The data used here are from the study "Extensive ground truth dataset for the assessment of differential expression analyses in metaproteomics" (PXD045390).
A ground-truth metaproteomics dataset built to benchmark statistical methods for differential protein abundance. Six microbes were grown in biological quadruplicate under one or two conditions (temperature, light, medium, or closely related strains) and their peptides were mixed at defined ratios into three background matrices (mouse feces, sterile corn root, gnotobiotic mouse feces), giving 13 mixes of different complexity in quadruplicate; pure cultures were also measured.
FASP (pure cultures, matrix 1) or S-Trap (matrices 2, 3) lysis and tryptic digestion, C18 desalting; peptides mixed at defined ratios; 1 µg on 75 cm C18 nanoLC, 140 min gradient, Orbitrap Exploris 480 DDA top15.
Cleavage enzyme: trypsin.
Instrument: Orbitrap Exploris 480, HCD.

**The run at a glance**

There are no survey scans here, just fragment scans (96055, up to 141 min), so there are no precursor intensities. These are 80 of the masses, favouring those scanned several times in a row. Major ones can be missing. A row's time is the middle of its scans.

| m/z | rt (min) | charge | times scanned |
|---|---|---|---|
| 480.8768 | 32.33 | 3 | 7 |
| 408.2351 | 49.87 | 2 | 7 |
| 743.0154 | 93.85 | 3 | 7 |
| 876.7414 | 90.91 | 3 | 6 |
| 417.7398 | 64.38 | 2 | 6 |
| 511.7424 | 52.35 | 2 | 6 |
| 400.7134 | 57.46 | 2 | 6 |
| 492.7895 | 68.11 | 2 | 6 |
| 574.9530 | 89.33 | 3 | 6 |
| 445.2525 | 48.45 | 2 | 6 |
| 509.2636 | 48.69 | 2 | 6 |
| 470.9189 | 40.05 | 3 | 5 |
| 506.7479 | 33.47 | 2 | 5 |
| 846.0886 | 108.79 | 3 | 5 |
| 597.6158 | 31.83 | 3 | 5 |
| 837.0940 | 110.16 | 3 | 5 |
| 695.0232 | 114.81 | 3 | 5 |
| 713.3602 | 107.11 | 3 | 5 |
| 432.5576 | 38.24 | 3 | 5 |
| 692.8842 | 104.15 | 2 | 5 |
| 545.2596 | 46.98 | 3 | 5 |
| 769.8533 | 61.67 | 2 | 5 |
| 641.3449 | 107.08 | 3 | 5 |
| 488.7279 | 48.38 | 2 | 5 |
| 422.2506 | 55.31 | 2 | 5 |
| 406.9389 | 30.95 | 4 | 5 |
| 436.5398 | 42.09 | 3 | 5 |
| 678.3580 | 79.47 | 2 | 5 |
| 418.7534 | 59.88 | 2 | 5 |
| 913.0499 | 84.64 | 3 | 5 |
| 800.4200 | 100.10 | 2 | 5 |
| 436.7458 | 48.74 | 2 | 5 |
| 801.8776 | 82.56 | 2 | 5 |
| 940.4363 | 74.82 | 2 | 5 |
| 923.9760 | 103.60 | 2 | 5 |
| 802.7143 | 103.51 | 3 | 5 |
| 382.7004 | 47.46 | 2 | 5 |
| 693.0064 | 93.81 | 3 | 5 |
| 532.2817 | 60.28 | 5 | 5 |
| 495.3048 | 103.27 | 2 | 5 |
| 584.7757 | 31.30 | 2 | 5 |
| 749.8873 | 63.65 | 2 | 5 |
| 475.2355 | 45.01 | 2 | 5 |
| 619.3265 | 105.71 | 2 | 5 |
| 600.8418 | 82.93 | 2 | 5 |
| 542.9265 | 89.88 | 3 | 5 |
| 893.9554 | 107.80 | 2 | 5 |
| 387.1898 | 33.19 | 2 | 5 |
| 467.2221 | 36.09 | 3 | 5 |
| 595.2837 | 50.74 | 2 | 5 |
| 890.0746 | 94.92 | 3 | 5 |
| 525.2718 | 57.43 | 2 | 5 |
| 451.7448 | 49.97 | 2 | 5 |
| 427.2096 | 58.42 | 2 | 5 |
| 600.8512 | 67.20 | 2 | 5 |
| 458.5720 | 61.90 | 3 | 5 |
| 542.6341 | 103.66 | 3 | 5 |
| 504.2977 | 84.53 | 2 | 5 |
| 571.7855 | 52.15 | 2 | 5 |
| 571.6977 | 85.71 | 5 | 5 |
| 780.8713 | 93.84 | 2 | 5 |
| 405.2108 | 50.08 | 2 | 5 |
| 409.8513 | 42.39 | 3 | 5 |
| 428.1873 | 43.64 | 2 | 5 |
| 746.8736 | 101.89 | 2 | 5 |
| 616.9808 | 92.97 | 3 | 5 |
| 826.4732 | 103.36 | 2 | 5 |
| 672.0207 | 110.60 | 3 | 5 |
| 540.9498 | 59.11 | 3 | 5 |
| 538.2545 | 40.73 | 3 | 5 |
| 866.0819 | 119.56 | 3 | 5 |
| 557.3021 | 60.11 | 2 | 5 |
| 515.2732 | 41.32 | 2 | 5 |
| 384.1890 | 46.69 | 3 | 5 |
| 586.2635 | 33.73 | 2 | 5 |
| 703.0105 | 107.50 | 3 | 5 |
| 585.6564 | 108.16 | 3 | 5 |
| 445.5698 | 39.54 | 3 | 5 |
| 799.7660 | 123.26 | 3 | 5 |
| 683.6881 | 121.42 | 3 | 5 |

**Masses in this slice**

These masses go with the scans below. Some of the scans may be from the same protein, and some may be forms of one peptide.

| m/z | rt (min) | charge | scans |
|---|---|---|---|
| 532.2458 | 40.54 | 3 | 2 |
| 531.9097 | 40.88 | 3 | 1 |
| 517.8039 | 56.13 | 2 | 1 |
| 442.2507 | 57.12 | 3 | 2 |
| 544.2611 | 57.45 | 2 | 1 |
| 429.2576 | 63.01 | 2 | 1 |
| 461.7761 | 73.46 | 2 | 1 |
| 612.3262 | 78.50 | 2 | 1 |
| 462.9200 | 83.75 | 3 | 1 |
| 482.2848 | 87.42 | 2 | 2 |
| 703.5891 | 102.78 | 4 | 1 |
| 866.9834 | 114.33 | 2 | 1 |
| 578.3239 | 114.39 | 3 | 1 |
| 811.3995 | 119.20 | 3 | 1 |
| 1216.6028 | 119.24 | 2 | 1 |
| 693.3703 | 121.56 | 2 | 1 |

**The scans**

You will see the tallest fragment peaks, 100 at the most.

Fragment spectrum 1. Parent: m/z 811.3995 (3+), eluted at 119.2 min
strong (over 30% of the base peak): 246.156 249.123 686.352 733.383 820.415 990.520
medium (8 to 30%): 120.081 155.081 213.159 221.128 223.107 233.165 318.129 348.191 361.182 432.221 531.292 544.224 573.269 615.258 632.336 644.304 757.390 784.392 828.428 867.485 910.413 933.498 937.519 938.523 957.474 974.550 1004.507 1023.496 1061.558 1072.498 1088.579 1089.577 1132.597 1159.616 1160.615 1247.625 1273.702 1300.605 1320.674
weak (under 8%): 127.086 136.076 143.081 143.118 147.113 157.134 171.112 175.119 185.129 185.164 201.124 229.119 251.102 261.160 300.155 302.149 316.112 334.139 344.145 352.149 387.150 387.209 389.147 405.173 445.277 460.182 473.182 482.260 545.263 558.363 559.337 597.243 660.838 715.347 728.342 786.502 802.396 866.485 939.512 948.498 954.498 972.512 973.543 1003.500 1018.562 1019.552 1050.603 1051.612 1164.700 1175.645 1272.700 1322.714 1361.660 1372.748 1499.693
Identified fragments:
820.415: y(8)
990.520: y(10)
733.383: y(7)
246.156: y(2)
686.352: b(6)
632.336: y(6)
757.390: b(7)
573.269: b(5)
1061.558: y(11)
531.292: y(5)
828.428: b(8)
432.221: y(4)
1072.498: b(10)
933.498: y(9)
1300.605: b(12)
1247.625: y(13)
1132.597: y(12)
361.182: y(3)
957.474: b(9)
344.145: int. DLD
185.129: b(2)
1499.693: b(15)
460.182: b(4)
300.155: b(3)
175.119: y(1)
171.112: int. GL
229.119: int. DL
972.512: y(10)-H2O
201.124: int. LS
387.150: int. AAED
143.118: int. GL-CO
316.112: int. AED
389.147: int. DC(+57.02)L
387.209: int. C(+57.02)LL
157.134: a(2)
143.081: int. AA
Top candidate: LADC(+57.02)LLAAEDLDAAGLSTTVADAR (0.99)
From: 1-deoxy-D-xylulose-5-phosphate synthase (dxs, Q1MKN4, Rhizobium johnstonii)
Likely co-fragmented peptide: TFVLADGMQVLGAGLK, 2+, precursor 810.44. Ions: y(1) 147.113, b(2) 249.123, b(3) 348.191, y(5) 445.277, y(6) 558.363, y(10) 973.543, y(11) 1088.579, y(12) 1159.616, y(13) 1272.700

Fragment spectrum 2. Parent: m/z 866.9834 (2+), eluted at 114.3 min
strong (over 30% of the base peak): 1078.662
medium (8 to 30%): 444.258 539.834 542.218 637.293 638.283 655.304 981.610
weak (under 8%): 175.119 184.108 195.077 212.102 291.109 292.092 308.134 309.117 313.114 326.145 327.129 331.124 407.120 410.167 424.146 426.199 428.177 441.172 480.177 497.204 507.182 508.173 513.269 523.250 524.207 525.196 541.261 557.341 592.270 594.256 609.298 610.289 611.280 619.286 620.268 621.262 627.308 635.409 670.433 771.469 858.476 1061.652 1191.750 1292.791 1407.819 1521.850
Identified fragments:
1078.662: y(10)
655.304: b(6)
539.834: y(10)^2+
637.293: b(6)-H2O
638.283: b(6)-NH3
444.258: y(4)
542.218: b(5)
981.610: y(9)
1191.750: y(11)
327.129: int. PND
524.207: b(5)-H2O
212.102: b(2)
627.308: a(6)
525.196: b(5)-NH3
441.172: b(4)
1292.791: y(12)
1407.819: y(13)
541.261: int. PNDTL
309.117: b(3)-NH3
557.341: y(5)
184.108: a(2)
635.409: int. PPLTII
428.177: int. PNDT
424.146: b(4)-NH3
1521.850: y(14)
175.119: y(1)
771.469: y(7)
313.114: int. NDT-H2O
858.476: p-NH3^2+
326.145: b(3)
195.077: b(2)-NH3
308.134: b(3)-H2O
331.124: int. NDT
Top candidate: NPNDTLPPLTIIPTAR (0.99)
From: N-acyl amino acid synthase FeeM catalytic core domain-containing protein (RL4138, Q1MBQ6, Rhizobium johnstonii)

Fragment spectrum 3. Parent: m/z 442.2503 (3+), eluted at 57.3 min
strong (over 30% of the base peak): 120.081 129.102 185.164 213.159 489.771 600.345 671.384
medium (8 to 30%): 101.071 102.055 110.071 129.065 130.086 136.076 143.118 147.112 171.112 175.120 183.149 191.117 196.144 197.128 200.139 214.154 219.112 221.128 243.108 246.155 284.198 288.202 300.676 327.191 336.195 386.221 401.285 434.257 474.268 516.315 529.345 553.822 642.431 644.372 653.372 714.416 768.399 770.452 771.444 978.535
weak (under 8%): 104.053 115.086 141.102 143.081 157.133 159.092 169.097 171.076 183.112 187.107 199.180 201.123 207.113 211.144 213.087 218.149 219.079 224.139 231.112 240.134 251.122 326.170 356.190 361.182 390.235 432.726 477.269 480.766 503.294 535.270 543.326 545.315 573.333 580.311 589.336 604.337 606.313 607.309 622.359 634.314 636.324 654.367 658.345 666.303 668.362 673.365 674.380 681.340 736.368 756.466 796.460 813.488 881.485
Identified fragments:
120.081: imm(F)
489.771: y(8)^2+
175.120: y(1)
401.285: y(3)
191.117: a(2)
110.071: imm(H)
516.315: y(4)
978.535: y(8)
768.399: y(6)
288.202: y(2)
653.372: y(5)
553.822: y(9)^2+
327.191: y(5)^2+
219.112: b(2)
881.485: y(7)
589.336: y(10)^2+
654.367: b(6)-H2O
326.170: int. PLD
432.726: y(7)-NH3^2+
480.766: y(8)-H2O^2+
Top candidate: FAKPLDHDLIR (0.99)
From: 1-deoxy-D-xylulose-5-phosphate synthase (dxs, Q1MKN4, Rhizobium johnstonii)

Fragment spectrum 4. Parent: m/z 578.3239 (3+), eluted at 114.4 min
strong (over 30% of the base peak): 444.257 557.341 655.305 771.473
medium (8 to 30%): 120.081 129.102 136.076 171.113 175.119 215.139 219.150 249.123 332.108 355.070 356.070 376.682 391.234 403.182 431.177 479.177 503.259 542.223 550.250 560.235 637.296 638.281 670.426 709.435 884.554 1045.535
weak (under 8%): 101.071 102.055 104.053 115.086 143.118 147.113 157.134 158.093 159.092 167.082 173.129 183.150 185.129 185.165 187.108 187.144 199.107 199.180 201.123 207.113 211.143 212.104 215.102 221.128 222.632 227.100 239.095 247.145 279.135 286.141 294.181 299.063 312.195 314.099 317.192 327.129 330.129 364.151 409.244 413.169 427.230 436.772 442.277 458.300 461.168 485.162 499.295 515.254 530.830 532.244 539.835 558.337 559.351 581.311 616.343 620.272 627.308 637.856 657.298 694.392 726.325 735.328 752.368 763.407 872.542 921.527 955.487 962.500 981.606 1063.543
Same neutral mass as scan 2, in a different charge state and at about the same time. Shared peaks include that scan's b(5), b(6), y(1), y(4), y(5), y(7), y(9) and y(10)^2+.
Identified fragments:
444.257: y(4)
655.305: b(6)
557.341: y(5)
771.473: y(7)
670.426: y(6)
175.119: y(1)
638.281: b(6)-NH3
637.296: b(6)-H2O
1045.535: b(10)-H2O
542.223: b(5)
171.113: int. PT-CO
215.139: int. TL
884.554: y(8)
1063.543: b(10)
539.835: y(10)^2+
187.144: int. TL-CO
222.632: y(4)^2+
981.606: y(9)
183.150: int. LP-CO
530.830: y(10)-H2O^2+
212.104: b(2)
211.143: int. LP
294.181: int. TLP-H2O
427.230: y(4)-NH3
627.308: a(6)
158.093: y(1)-NH3
312.195: int. TLP
962.500: b(9)
409.244: int. TLPP
735.328: b(7)-NH3
327.129: int. PND
199.107: int. PT
Top candidate: NPNDTLPPLTIIPTAR (0.99)
From: N-acyl amino acid synthase FeeM catalytic core domain-containing protein (RL4138, Q1MBQ6, Rhizobium johnstonii)

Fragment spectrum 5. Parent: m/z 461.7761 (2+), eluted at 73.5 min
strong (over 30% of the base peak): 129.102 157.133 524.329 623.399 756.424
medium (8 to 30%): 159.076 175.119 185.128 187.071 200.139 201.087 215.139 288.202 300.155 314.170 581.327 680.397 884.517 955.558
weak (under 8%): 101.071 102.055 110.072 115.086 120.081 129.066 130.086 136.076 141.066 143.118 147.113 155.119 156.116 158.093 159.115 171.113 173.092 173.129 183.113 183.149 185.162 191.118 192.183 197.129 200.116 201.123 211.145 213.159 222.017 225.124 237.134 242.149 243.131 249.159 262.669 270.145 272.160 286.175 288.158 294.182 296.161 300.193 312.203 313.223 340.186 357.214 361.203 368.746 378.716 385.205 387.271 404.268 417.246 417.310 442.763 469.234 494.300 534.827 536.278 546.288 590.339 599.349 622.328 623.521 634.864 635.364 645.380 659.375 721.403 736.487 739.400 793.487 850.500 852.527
Identified fragments:
129.102: y(1)-H2O
680.397: y(6)
581.327: y(5)
242.149: b(3)
120.081: imm(F)
294.182: y(2)
850.500: y(8)
417.246: y(8)-NH3^2+
147.113: y(1)
129.066: b(2)
130.086: y(1)-NH3
793.487: y(7)
101.071: a(2)
494.300: y(4)
Top candidate: AGIVSTVFK isolated at M+1 (0.90)
From: 1-deoxy-D-xylulose-5-phosphate synthase (dxs, Q1MKN4, Rhizobium johnstonii)

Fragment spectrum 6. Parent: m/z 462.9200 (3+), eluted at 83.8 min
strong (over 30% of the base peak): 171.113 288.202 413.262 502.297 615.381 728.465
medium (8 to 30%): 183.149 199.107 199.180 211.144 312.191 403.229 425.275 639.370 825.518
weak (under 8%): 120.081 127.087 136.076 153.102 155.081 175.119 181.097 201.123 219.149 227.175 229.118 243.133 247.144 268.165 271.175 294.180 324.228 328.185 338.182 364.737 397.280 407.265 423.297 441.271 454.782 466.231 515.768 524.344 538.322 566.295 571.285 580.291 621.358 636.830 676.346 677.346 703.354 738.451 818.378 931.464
Identified fragments:
199.180: a(2)
227.175: b(2)
175.119: y(1)
580.291: y(9)^2+
818.378: y(6)
636.830: y(10)^2+
466.231: y(7)^2+
571.285: y(9)-H2O^2+
931.464: y(7)
703.354: y(5)
136.076: imm(Y)
338.182: y(2)
515.768: y(8)^2+
566.295: y(4)
Top candidate: ILEVLDHVEYR isolated at M+1 (0.90)
From: N-acyl amino acid synthase FeeM catalytic core domain-containing protein (RL4138, Q1MBQ6, Rhizobium johnstonii)

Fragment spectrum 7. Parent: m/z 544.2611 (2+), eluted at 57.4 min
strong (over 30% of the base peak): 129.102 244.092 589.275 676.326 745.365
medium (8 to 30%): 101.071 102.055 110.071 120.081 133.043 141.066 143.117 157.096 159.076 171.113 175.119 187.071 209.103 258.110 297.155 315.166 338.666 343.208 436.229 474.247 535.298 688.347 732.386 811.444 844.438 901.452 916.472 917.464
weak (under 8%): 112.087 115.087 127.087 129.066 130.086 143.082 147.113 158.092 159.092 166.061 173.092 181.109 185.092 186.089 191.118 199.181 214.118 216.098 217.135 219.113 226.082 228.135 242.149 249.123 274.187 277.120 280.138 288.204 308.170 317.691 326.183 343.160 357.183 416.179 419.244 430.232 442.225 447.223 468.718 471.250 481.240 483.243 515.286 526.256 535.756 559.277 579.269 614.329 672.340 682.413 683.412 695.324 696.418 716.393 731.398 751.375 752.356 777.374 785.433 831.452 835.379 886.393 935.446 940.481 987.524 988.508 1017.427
Identified fragments:
745.365: y(7)
244.092: b(3)
589.275: y(5)
187.071: b(2)
175.119: y(1)
474.247: y(4)
315.166: a(4)
901.452: y(9)
159.076: a(2)
102.055: imm(E)
343.208: y(3)
688.347: y(6)
844.438: y(8)
343.160: b(4)
226.082: b(3)-H2O
216.098: a(3)
326.183: y(3)-NH3
214.118: int. GVG
158.092: y(1)-NH3
442.225: y(9)-H2O^2+
481.240: b(6)-H2O
112.087: imm(R-NH3)
Top candidate: GEGVGVDMPAR (0.99)
From: 1-deoxy-D-xylulose-5-phosphate synthase (dxs, Q1MKN4, Rhizobium johnstonii)

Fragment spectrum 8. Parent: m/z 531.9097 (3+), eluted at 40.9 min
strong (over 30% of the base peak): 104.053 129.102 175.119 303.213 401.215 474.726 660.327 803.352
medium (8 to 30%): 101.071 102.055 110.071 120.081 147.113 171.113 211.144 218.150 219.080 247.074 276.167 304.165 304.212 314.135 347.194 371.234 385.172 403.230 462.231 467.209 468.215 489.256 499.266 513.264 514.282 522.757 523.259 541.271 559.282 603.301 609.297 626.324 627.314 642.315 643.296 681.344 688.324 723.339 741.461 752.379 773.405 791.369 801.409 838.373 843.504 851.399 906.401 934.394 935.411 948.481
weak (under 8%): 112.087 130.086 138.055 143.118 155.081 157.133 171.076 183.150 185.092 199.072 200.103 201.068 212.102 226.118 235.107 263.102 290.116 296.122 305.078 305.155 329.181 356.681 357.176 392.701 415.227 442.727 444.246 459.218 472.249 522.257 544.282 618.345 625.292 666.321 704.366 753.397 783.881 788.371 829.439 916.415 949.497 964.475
Identified fragments:
104.053: imm(M)
175.119: y(1)
803.352: b(7)
660.327: y(5)
102.055: imm(E)
934.394: b(8)
688.324: b(6)
906.401: y(7)
403.230: y(3)
120.081: b(2)-NH3^2+
559.282: b(5)
643.296: y(5)-NH3
304.165: y(2)
642.315: y(5)-H2O
791.369: y(6)
541.271: b(5)-H2O
101.071: imm(Q)
357.176: int. EQV
472.249: b(4)
112.087: imm(R-NH3)
Top candidate: RVESSEDMEQVER (0.99)
From: N-acyl amino acid synthase FeeM catalytic core domain-containing protein (RL4138, Q1MBQ6, Rhizobium johnstonii)

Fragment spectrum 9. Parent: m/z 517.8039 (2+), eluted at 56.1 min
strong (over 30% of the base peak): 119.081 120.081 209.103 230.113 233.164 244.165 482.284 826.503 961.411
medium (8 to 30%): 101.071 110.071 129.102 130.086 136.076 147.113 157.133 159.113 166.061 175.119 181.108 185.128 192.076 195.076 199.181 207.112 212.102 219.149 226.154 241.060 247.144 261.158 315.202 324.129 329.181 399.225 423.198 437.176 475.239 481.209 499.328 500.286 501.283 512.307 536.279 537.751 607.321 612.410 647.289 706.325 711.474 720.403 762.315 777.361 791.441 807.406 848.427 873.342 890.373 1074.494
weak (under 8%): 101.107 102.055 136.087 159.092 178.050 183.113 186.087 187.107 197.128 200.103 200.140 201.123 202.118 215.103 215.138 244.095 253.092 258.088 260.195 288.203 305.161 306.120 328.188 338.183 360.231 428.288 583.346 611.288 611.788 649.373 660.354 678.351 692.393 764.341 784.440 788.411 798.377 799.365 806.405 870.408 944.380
Identified fragments:
244.165: y(2)
209.103: b(2)
826.503: y(8)
482.284: y(9)^2+
181.108: a(2)
324.129: b(3)
607.321: b(6)
147.113: y(1)
720.403: b(7)
129.102: y(1)-H2O
791.441: b(8)
315.202: y(3)
110.071: imm(H)
711.474: y(7)
226.154: y(2)-H2O
423.198: b(4)
536.279: b(5)
612.410: y(6)
399.225: int. DVLA
130.086: y(1)-NH3
499.328: y(5)
306.120: b(3)-H2O
328.188: int. DVL
428.288: y(4)
101.107: imm(K)
Top candidate: AHDVLALAPK (0.99)
From: N-acyl amino acid synthase FeeM catalytic core domain-containing protein (RL4138, Q1MBQ6, Rhizobium johnstonii)
Likely co-fragmented peptide: TQVFIAQDGDHYR, 3+, precursor 517.25. Ions: y(1) 175.119, b(2) 230.113, b(3) 329.181, y(2) 338.183, y(3) 475.239, y(5) 647.289, y(6) 762.315, y(7) 890.373, y(8) 961.411, y(9) 1074.494

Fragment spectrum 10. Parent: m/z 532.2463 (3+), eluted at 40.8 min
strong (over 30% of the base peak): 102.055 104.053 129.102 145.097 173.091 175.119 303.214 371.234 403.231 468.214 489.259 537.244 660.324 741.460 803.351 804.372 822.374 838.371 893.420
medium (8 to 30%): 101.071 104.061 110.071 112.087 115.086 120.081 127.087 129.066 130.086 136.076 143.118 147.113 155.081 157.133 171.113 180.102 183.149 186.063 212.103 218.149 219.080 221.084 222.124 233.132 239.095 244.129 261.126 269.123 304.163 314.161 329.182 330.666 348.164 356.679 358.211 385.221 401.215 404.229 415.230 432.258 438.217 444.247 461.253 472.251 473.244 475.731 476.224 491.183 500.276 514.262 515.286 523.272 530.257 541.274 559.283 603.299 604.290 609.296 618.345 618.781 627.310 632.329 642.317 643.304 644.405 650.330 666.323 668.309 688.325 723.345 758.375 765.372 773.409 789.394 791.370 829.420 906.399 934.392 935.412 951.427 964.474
Identified fragments:
803.351: b(7)
660.324: y(5)
175.119: y(1)
104.053: imm(M)
102.055: imm(E)
403.231: y(3)
514.262: y(4)-NH3
643.304: y(5)-NH3
688.325: b(6)
642.317: y(5)-H2O
120.081: b(2)-NH3^2+
304.163: y(2)
101.071: imm(Q)
934.392: b(8)
559.283: b(5)
906.399: y(7)
385.221: b(3)
112.087: imm(R-NH3)
791.370: y(6)
541.274: b(5)-H2O
330.666: y(5)^2+
472.251: b(4)
Top candidate: RVESSEDMEQVER isolated at M+1 (0.99)
From: N-acyl amino acid synthase FeeM catalytic core domain-containing protein (RL4138, Q1MBQ6, Rhizobium johnstonii)

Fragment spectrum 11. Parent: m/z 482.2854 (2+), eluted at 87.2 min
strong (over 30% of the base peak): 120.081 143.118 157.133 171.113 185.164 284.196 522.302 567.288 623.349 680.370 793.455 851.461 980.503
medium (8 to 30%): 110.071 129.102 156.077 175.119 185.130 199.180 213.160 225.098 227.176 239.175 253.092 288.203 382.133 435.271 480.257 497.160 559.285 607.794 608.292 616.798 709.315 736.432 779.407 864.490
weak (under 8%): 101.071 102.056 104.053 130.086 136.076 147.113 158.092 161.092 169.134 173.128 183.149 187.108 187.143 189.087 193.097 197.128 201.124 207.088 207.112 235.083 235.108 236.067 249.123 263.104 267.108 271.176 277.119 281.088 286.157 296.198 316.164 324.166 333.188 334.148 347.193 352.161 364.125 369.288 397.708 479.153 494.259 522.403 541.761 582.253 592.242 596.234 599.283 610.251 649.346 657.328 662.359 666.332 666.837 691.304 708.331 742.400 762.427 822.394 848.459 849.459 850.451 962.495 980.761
Identified fragments:
567.288: y(5)
680.370: y(6)
171.113: b(2)
793.455: y(7)
143.118: a(2)
284.196: b(3)
120.081: imm(F)
864.490: y(8)
175.119: y(1)
480.257: y(4)
333.188: y(3)
158.092: y(1)-NH3
662.359: y(6)-H2O
316.164: y(3)-NH3
Top candidate: VALLSFGTR (0.99)
From: 1-deoxy-D-xylulose-5-phosphate synthase (dxs, Q1MKN4, Rhizobium johnstonii)

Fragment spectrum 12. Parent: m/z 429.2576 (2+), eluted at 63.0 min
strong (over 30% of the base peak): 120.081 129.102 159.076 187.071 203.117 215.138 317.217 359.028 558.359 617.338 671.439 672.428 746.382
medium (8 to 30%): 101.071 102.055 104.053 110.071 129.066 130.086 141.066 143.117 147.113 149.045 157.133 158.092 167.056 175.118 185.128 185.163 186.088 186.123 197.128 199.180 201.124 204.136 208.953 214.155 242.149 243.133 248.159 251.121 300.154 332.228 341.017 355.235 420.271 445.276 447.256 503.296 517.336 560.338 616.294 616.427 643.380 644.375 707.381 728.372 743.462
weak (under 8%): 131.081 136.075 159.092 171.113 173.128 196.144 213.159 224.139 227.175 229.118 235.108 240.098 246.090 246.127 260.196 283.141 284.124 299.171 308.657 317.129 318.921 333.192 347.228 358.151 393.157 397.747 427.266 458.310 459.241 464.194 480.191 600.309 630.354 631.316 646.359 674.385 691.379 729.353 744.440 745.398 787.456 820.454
Identified fragments:
558.359: y(5)
159.076: a(2)
671.439: y(6)
129.102: y(1)-H2O
187.071: b(2)
317.217: y(3)
147.113: y(1)
445.276: y(4)
204.136: y(2)
186.123: y(2)-H2O
102.055: imm(E)
130.086: y(1)-NH3
300.154: b(3)
101.071: imm(Q)
427.266: y(4)-H2O
Top candidate: GEILQIGK (0.99)
From: 1-deoxy-D-xylulose-5-phosphate synthase (dxs, Q1MKN4, Rhizobium johnstonii)
Likely co-fragmented peptide: FMNAIM(+15.99)LDGKK, 3+, precursor 428.55. Ions: y(3) 332.228, b(3) 393.157, y(4) 447.256, b(4) 464.194, y(5) 560.338, y(7) 820.454

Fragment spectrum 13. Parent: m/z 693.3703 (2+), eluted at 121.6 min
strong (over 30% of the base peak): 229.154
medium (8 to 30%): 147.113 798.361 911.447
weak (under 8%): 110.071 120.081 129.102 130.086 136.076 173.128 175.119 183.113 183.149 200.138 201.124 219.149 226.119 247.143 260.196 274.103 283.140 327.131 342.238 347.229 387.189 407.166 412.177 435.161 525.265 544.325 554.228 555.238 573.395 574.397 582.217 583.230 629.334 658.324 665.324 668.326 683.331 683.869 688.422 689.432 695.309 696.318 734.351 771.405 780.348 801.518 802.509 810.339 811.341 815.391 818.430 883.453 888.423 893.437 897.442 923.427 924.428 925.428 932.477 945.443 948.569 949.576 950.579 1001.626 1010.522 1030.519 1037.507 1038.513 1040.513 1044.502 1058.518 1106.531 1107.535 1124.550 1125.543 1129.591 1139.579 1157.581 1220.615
Identified fragments:
229.154: y(2)
911.447: b(9)-H2O
525.265: int. PQGEL
219.149: a(2)
1157.581: b(11)
120.081: imm(F)
1044.502: b(10)
1139.579: y(11)
771.405: b(7)
658.324: b(6)
283.140: int. PQG
247.143: b(2)
387.189: int. LGTD
1129.591: a(11)
342.238: y(3)
274.103: int. GTD
Top candidate: FVPQGELGTDLPL (0.90)
From: N-acyl amino acid synthase FeeM catalytic core domain-containing protein (RL4138, Q1MBQ6, Rhizobium johnstonii)

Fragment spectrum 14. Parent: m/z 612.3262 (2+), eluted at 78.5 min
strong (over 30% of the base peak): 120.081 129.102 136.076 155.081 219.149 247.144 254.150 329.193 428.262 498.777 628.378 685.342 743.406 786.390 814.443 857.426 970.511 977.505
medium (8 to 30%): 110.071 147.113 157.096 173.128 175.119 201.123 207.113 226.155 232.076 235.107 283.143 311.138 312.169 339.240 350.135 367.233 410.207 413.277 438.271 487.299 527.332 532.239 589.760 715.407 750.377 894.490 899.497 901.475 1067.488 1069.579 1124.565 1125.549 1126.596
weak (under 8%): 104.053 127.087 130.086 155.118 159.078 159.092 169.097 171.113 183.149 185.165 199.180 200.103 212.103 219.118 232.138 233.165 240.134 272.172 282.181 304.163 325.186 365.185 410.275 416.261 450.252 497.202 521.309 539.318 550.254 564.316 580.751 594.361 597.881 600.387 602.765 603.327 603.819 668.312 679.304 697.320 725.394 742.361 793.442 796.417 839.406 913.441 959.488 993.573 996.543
Identified fragments:
977.505: y(9)
136.076: imm(Y)
219.149: a(2)
814.443: y(8)
254.150: int. VPG
743.406: y(7)
120.081: imm(F)
247.144: b(2)
155.081: int. PG
329.193: y(3)
628.378: y(6)
428.262: y(4)
175.119: y(1)
527.332: y(5)
410.207: b(3)
235.107: int. YA
173.128: int. TV-CO
207.113: int. YA-CO
283.143: int. FY-CO
350.135: int. YAD
201.123: int. TV
1124.565: y(10)
311.138: int. FY
312.169: y(3)-NH3
127.087: int. PG-CO
725.394: y(7)-H2O
959.488: y(9)-H2O
232.138: y(2)
679.304: b(6)-H2O
697.320: b(6)
497.202: int. FYAD
Top candidate: VFYADTVVPGR (0.99)
From: N-acyl amino acid synthase FeeM catalytic core domain-containing protein (RL4138, Q1MBQ6, Rhizobium johnstonii)

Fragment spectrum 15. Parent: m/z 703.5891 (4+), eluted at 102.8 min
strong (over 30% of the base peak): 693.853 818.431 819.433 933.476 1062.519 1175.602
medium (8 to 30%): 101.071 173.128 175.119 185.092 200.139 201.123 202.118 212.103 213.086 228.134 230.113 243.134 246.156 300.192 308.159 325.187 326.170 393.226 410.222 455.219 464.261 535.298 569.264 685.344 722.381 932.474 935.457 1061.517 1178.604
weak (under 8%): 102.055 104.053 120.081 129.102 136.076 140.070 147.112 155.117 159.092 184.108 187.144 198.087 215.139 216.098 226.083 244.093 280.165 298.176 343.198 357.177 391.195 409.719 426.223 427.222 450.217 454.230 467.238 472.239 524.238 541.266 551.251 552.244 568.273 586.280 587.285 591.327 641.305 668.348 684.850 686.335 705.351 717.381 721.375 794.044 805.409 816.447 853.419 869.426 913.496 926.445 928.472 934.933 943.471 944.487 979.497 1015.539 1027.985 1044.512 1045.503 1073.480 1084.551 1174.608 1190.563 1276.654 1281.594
Identified fragments:
201.123: b(2)
173.128: a(2)
300.192: b(3)
175.119: y(1)
722.381: y(7)-H2O iso1
202.118: y(3)^2+
101.071: imm(Q)
721.375: y(7)-H2O
102.055: imm(E)
1027.985: y(18)^2+
1281.594: y(12)
934.933: y(17)^2+
641.305: y(12)^2+
794.044: y(21)^3+
104.053: imm(M)
159.092: imm(W)
869.426: y(16)^2+
427.222: y(8)^2+
705.351: y(13)^2+
668.348: y(6)
1190.563: y(21)^2+
Top candidate: SLVMPDIWMEQAKPEAMNAHAGLDR isolated at M+1 (0.90)
From: 1-deoxy-D-xylulose-5-phosphate synthase (dxs, Q1MKN4, Rhizobium johnstonii)

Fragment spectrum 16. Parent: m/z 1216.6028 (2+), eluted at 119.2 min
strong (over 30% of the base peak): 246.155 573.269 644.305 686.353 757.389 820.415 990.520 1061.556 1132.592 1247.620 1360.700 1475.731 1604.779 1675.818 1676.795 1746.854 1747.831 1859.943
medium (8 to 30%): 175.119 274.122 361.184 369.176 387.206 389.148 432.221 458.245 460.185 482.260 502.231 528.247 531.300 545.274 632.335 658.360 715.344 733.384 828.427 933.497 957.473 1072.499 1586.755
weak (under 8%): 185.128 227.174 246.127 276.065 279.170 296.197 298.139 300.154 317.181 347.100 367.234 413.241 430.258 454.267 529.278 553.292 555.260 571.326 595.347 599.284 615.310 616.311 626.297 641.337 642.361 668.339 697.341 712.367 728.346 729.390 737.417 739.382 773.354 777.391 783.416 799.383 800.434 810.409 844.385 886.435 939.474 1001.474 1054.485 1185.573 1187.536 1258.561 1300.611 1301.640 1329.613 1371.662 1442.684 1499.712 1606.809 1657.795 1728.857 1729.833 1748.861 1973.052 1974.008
Same neutral mass as scan 1, at another charge and at about the same time. The peaks in common include scan 1's y(6), y(7), y(8), y(9), y(10), y(11), y(12) and y(13).
Identified fragments:
1675.818: y(17)
1746.854: y(18)
990.520: y(10)
1604.779: y(16)
573.269: b(5)
1475.731: y(15)
1247.620: y(13)
820.415: y(8)
1061.556: y(11)
246.155: y(2)
1132.592: y(12)
686.353: b(6)
757.389: b(7)
1360.700: y(14)
1859.943: y(19)
432.221: y(4)
460.185: b(4)
828.427: b(8)
733.384: y(7)
1072.499: b(10)
545.274: a(5)
387.206: int. C(+57.02)LL
361.184: y(3)
502.231: int. DC(+57.02)LL
632.335: y(6)
933.497: y(9)
658.360: a(6)
389.148: int. DC(+57.02)L
957.473: b(9)
274.122: int. C(+57.02)L
458.245: int. C(+57.02)LLA
175.119: y(1)
1586.755: y(16)-H2O
300.154: b(3)
1300.611: b(12)
729.390: a(7)
1185.573: b(11)
347.100: int. ADC(+57.02)
739.382: b(7)-H2O
800.434: a(8)
1442.684: b(14)
1657.795: y(17)-H2O
615.310: y(6)-NH3
1728.857: y(18)-H2O
555.260: b(5)-H2O
1499.712: b(15)
1729.833: y(18)-NH3
227.174: int. LL
276.065: int. DC(+57.02)
668.339: b(6)-H2O
246.127: int. C(+57.02)L-CO
185.128: b(2)
810.409: b(8)-H2O
1054.485: b(10)-H2O
Top candidate: LADC(+57.02)LLAAEDLDAAGLSTTVADAR (0.99)
From: 1-deoxy-D-xylulose-5-phosphate synthase (dxs, Q1MKN4, Rhizobium johnstonii)

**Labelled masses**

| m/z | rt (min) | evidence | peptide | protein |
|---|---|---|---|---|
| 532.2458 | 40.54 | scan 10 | RVESSEDMEQVER isolated at M+1 | N-acyl amino acid synthase FeeM catalytic core domain-containing protein (Q1MBQ6) |
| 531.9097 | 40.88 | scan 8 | RVESSEDMEQVER | N-acyl amino acid synthase FeeM catalytic core domain-containing protein (Q1MBQ6) |
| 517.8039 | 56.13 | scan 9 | AHDVLALAPK | N-acyl amino acid synthase FeeM catalytic core domain-containing protein (Q1MBQ6) |
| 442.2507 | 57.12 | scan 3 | FAKPLDHDLIR | dxs |
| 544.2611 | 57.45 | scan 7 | GEGVGVDMPAR | dxs |
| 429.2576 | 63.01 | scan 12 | GEILQIGK | dxs |
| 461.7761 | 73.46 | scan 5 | AGIVSTVFK isolated at M+1 | dxs |
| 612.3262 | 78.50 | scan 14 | VFYADTVVPGR | N-acyl amino acid synthase FeeM catalytic core domain-containing protein (Q1MBQ6) |
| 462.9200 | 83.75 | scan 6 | ILEVLDHVEYR isolated at M+1 | N-acyl amino acid synthase FeeM catalytic core domain-containing protein (Q1MBQ6) |
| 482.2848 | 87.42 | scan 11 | VALLSFGTR | dxs |
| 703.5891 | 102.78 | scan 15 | SLVMPDIWMEQAKPEAMNAHAGLDR isolated at M+1 | dxs |
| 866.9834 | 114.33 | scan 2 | NPNDTLPPLTIIPTAR | N-acyl amino acid synthase FeeM catalytic core domain-containing protein (Q1MBQ6) |
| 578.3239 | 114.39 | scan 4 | NPNDTLPPLTIIPTAR | N-acyl amino acid synthase FeeM catalytic core domain-containing protein (Q1MBQ6) |
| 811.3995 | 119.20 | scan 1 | LADC(+57.02)LLAAEDLDAAGLSTTVADAR | dxs |
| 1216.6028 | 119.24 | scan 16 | LADC(+57.02)LLAAEDLDAAGLSTTVADAR | dxs |
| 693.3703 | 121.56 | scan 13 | FVPQGELGTDLPL | N-acyl amino acid synthase FeeM catalytic core domain-containing protein (Q1MBQ6) |

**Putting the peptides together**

- Scans 1, 3, 5, 7, 11, 12, 15 and 16: 7 peptides of 1-deoxy-D-xylulose-5-phosphate synthase (dxs, Q1MKN4, Rhizobium johnstonii). These scans cover residues 480-498, 508-551 and 593-626 of its 638 residues.
- Scans 2, 4, 6, 8, 9, 10, 13 and 14: 6 peptides of N-acyl amino acid synthase FeeM catalytic core domain-containing protein (RL4138, Q1MBQ6, Rhizobium johnstonii). These scans cover residues 15-38, 46-55, 168-178 and 222-250 of its 250 residues.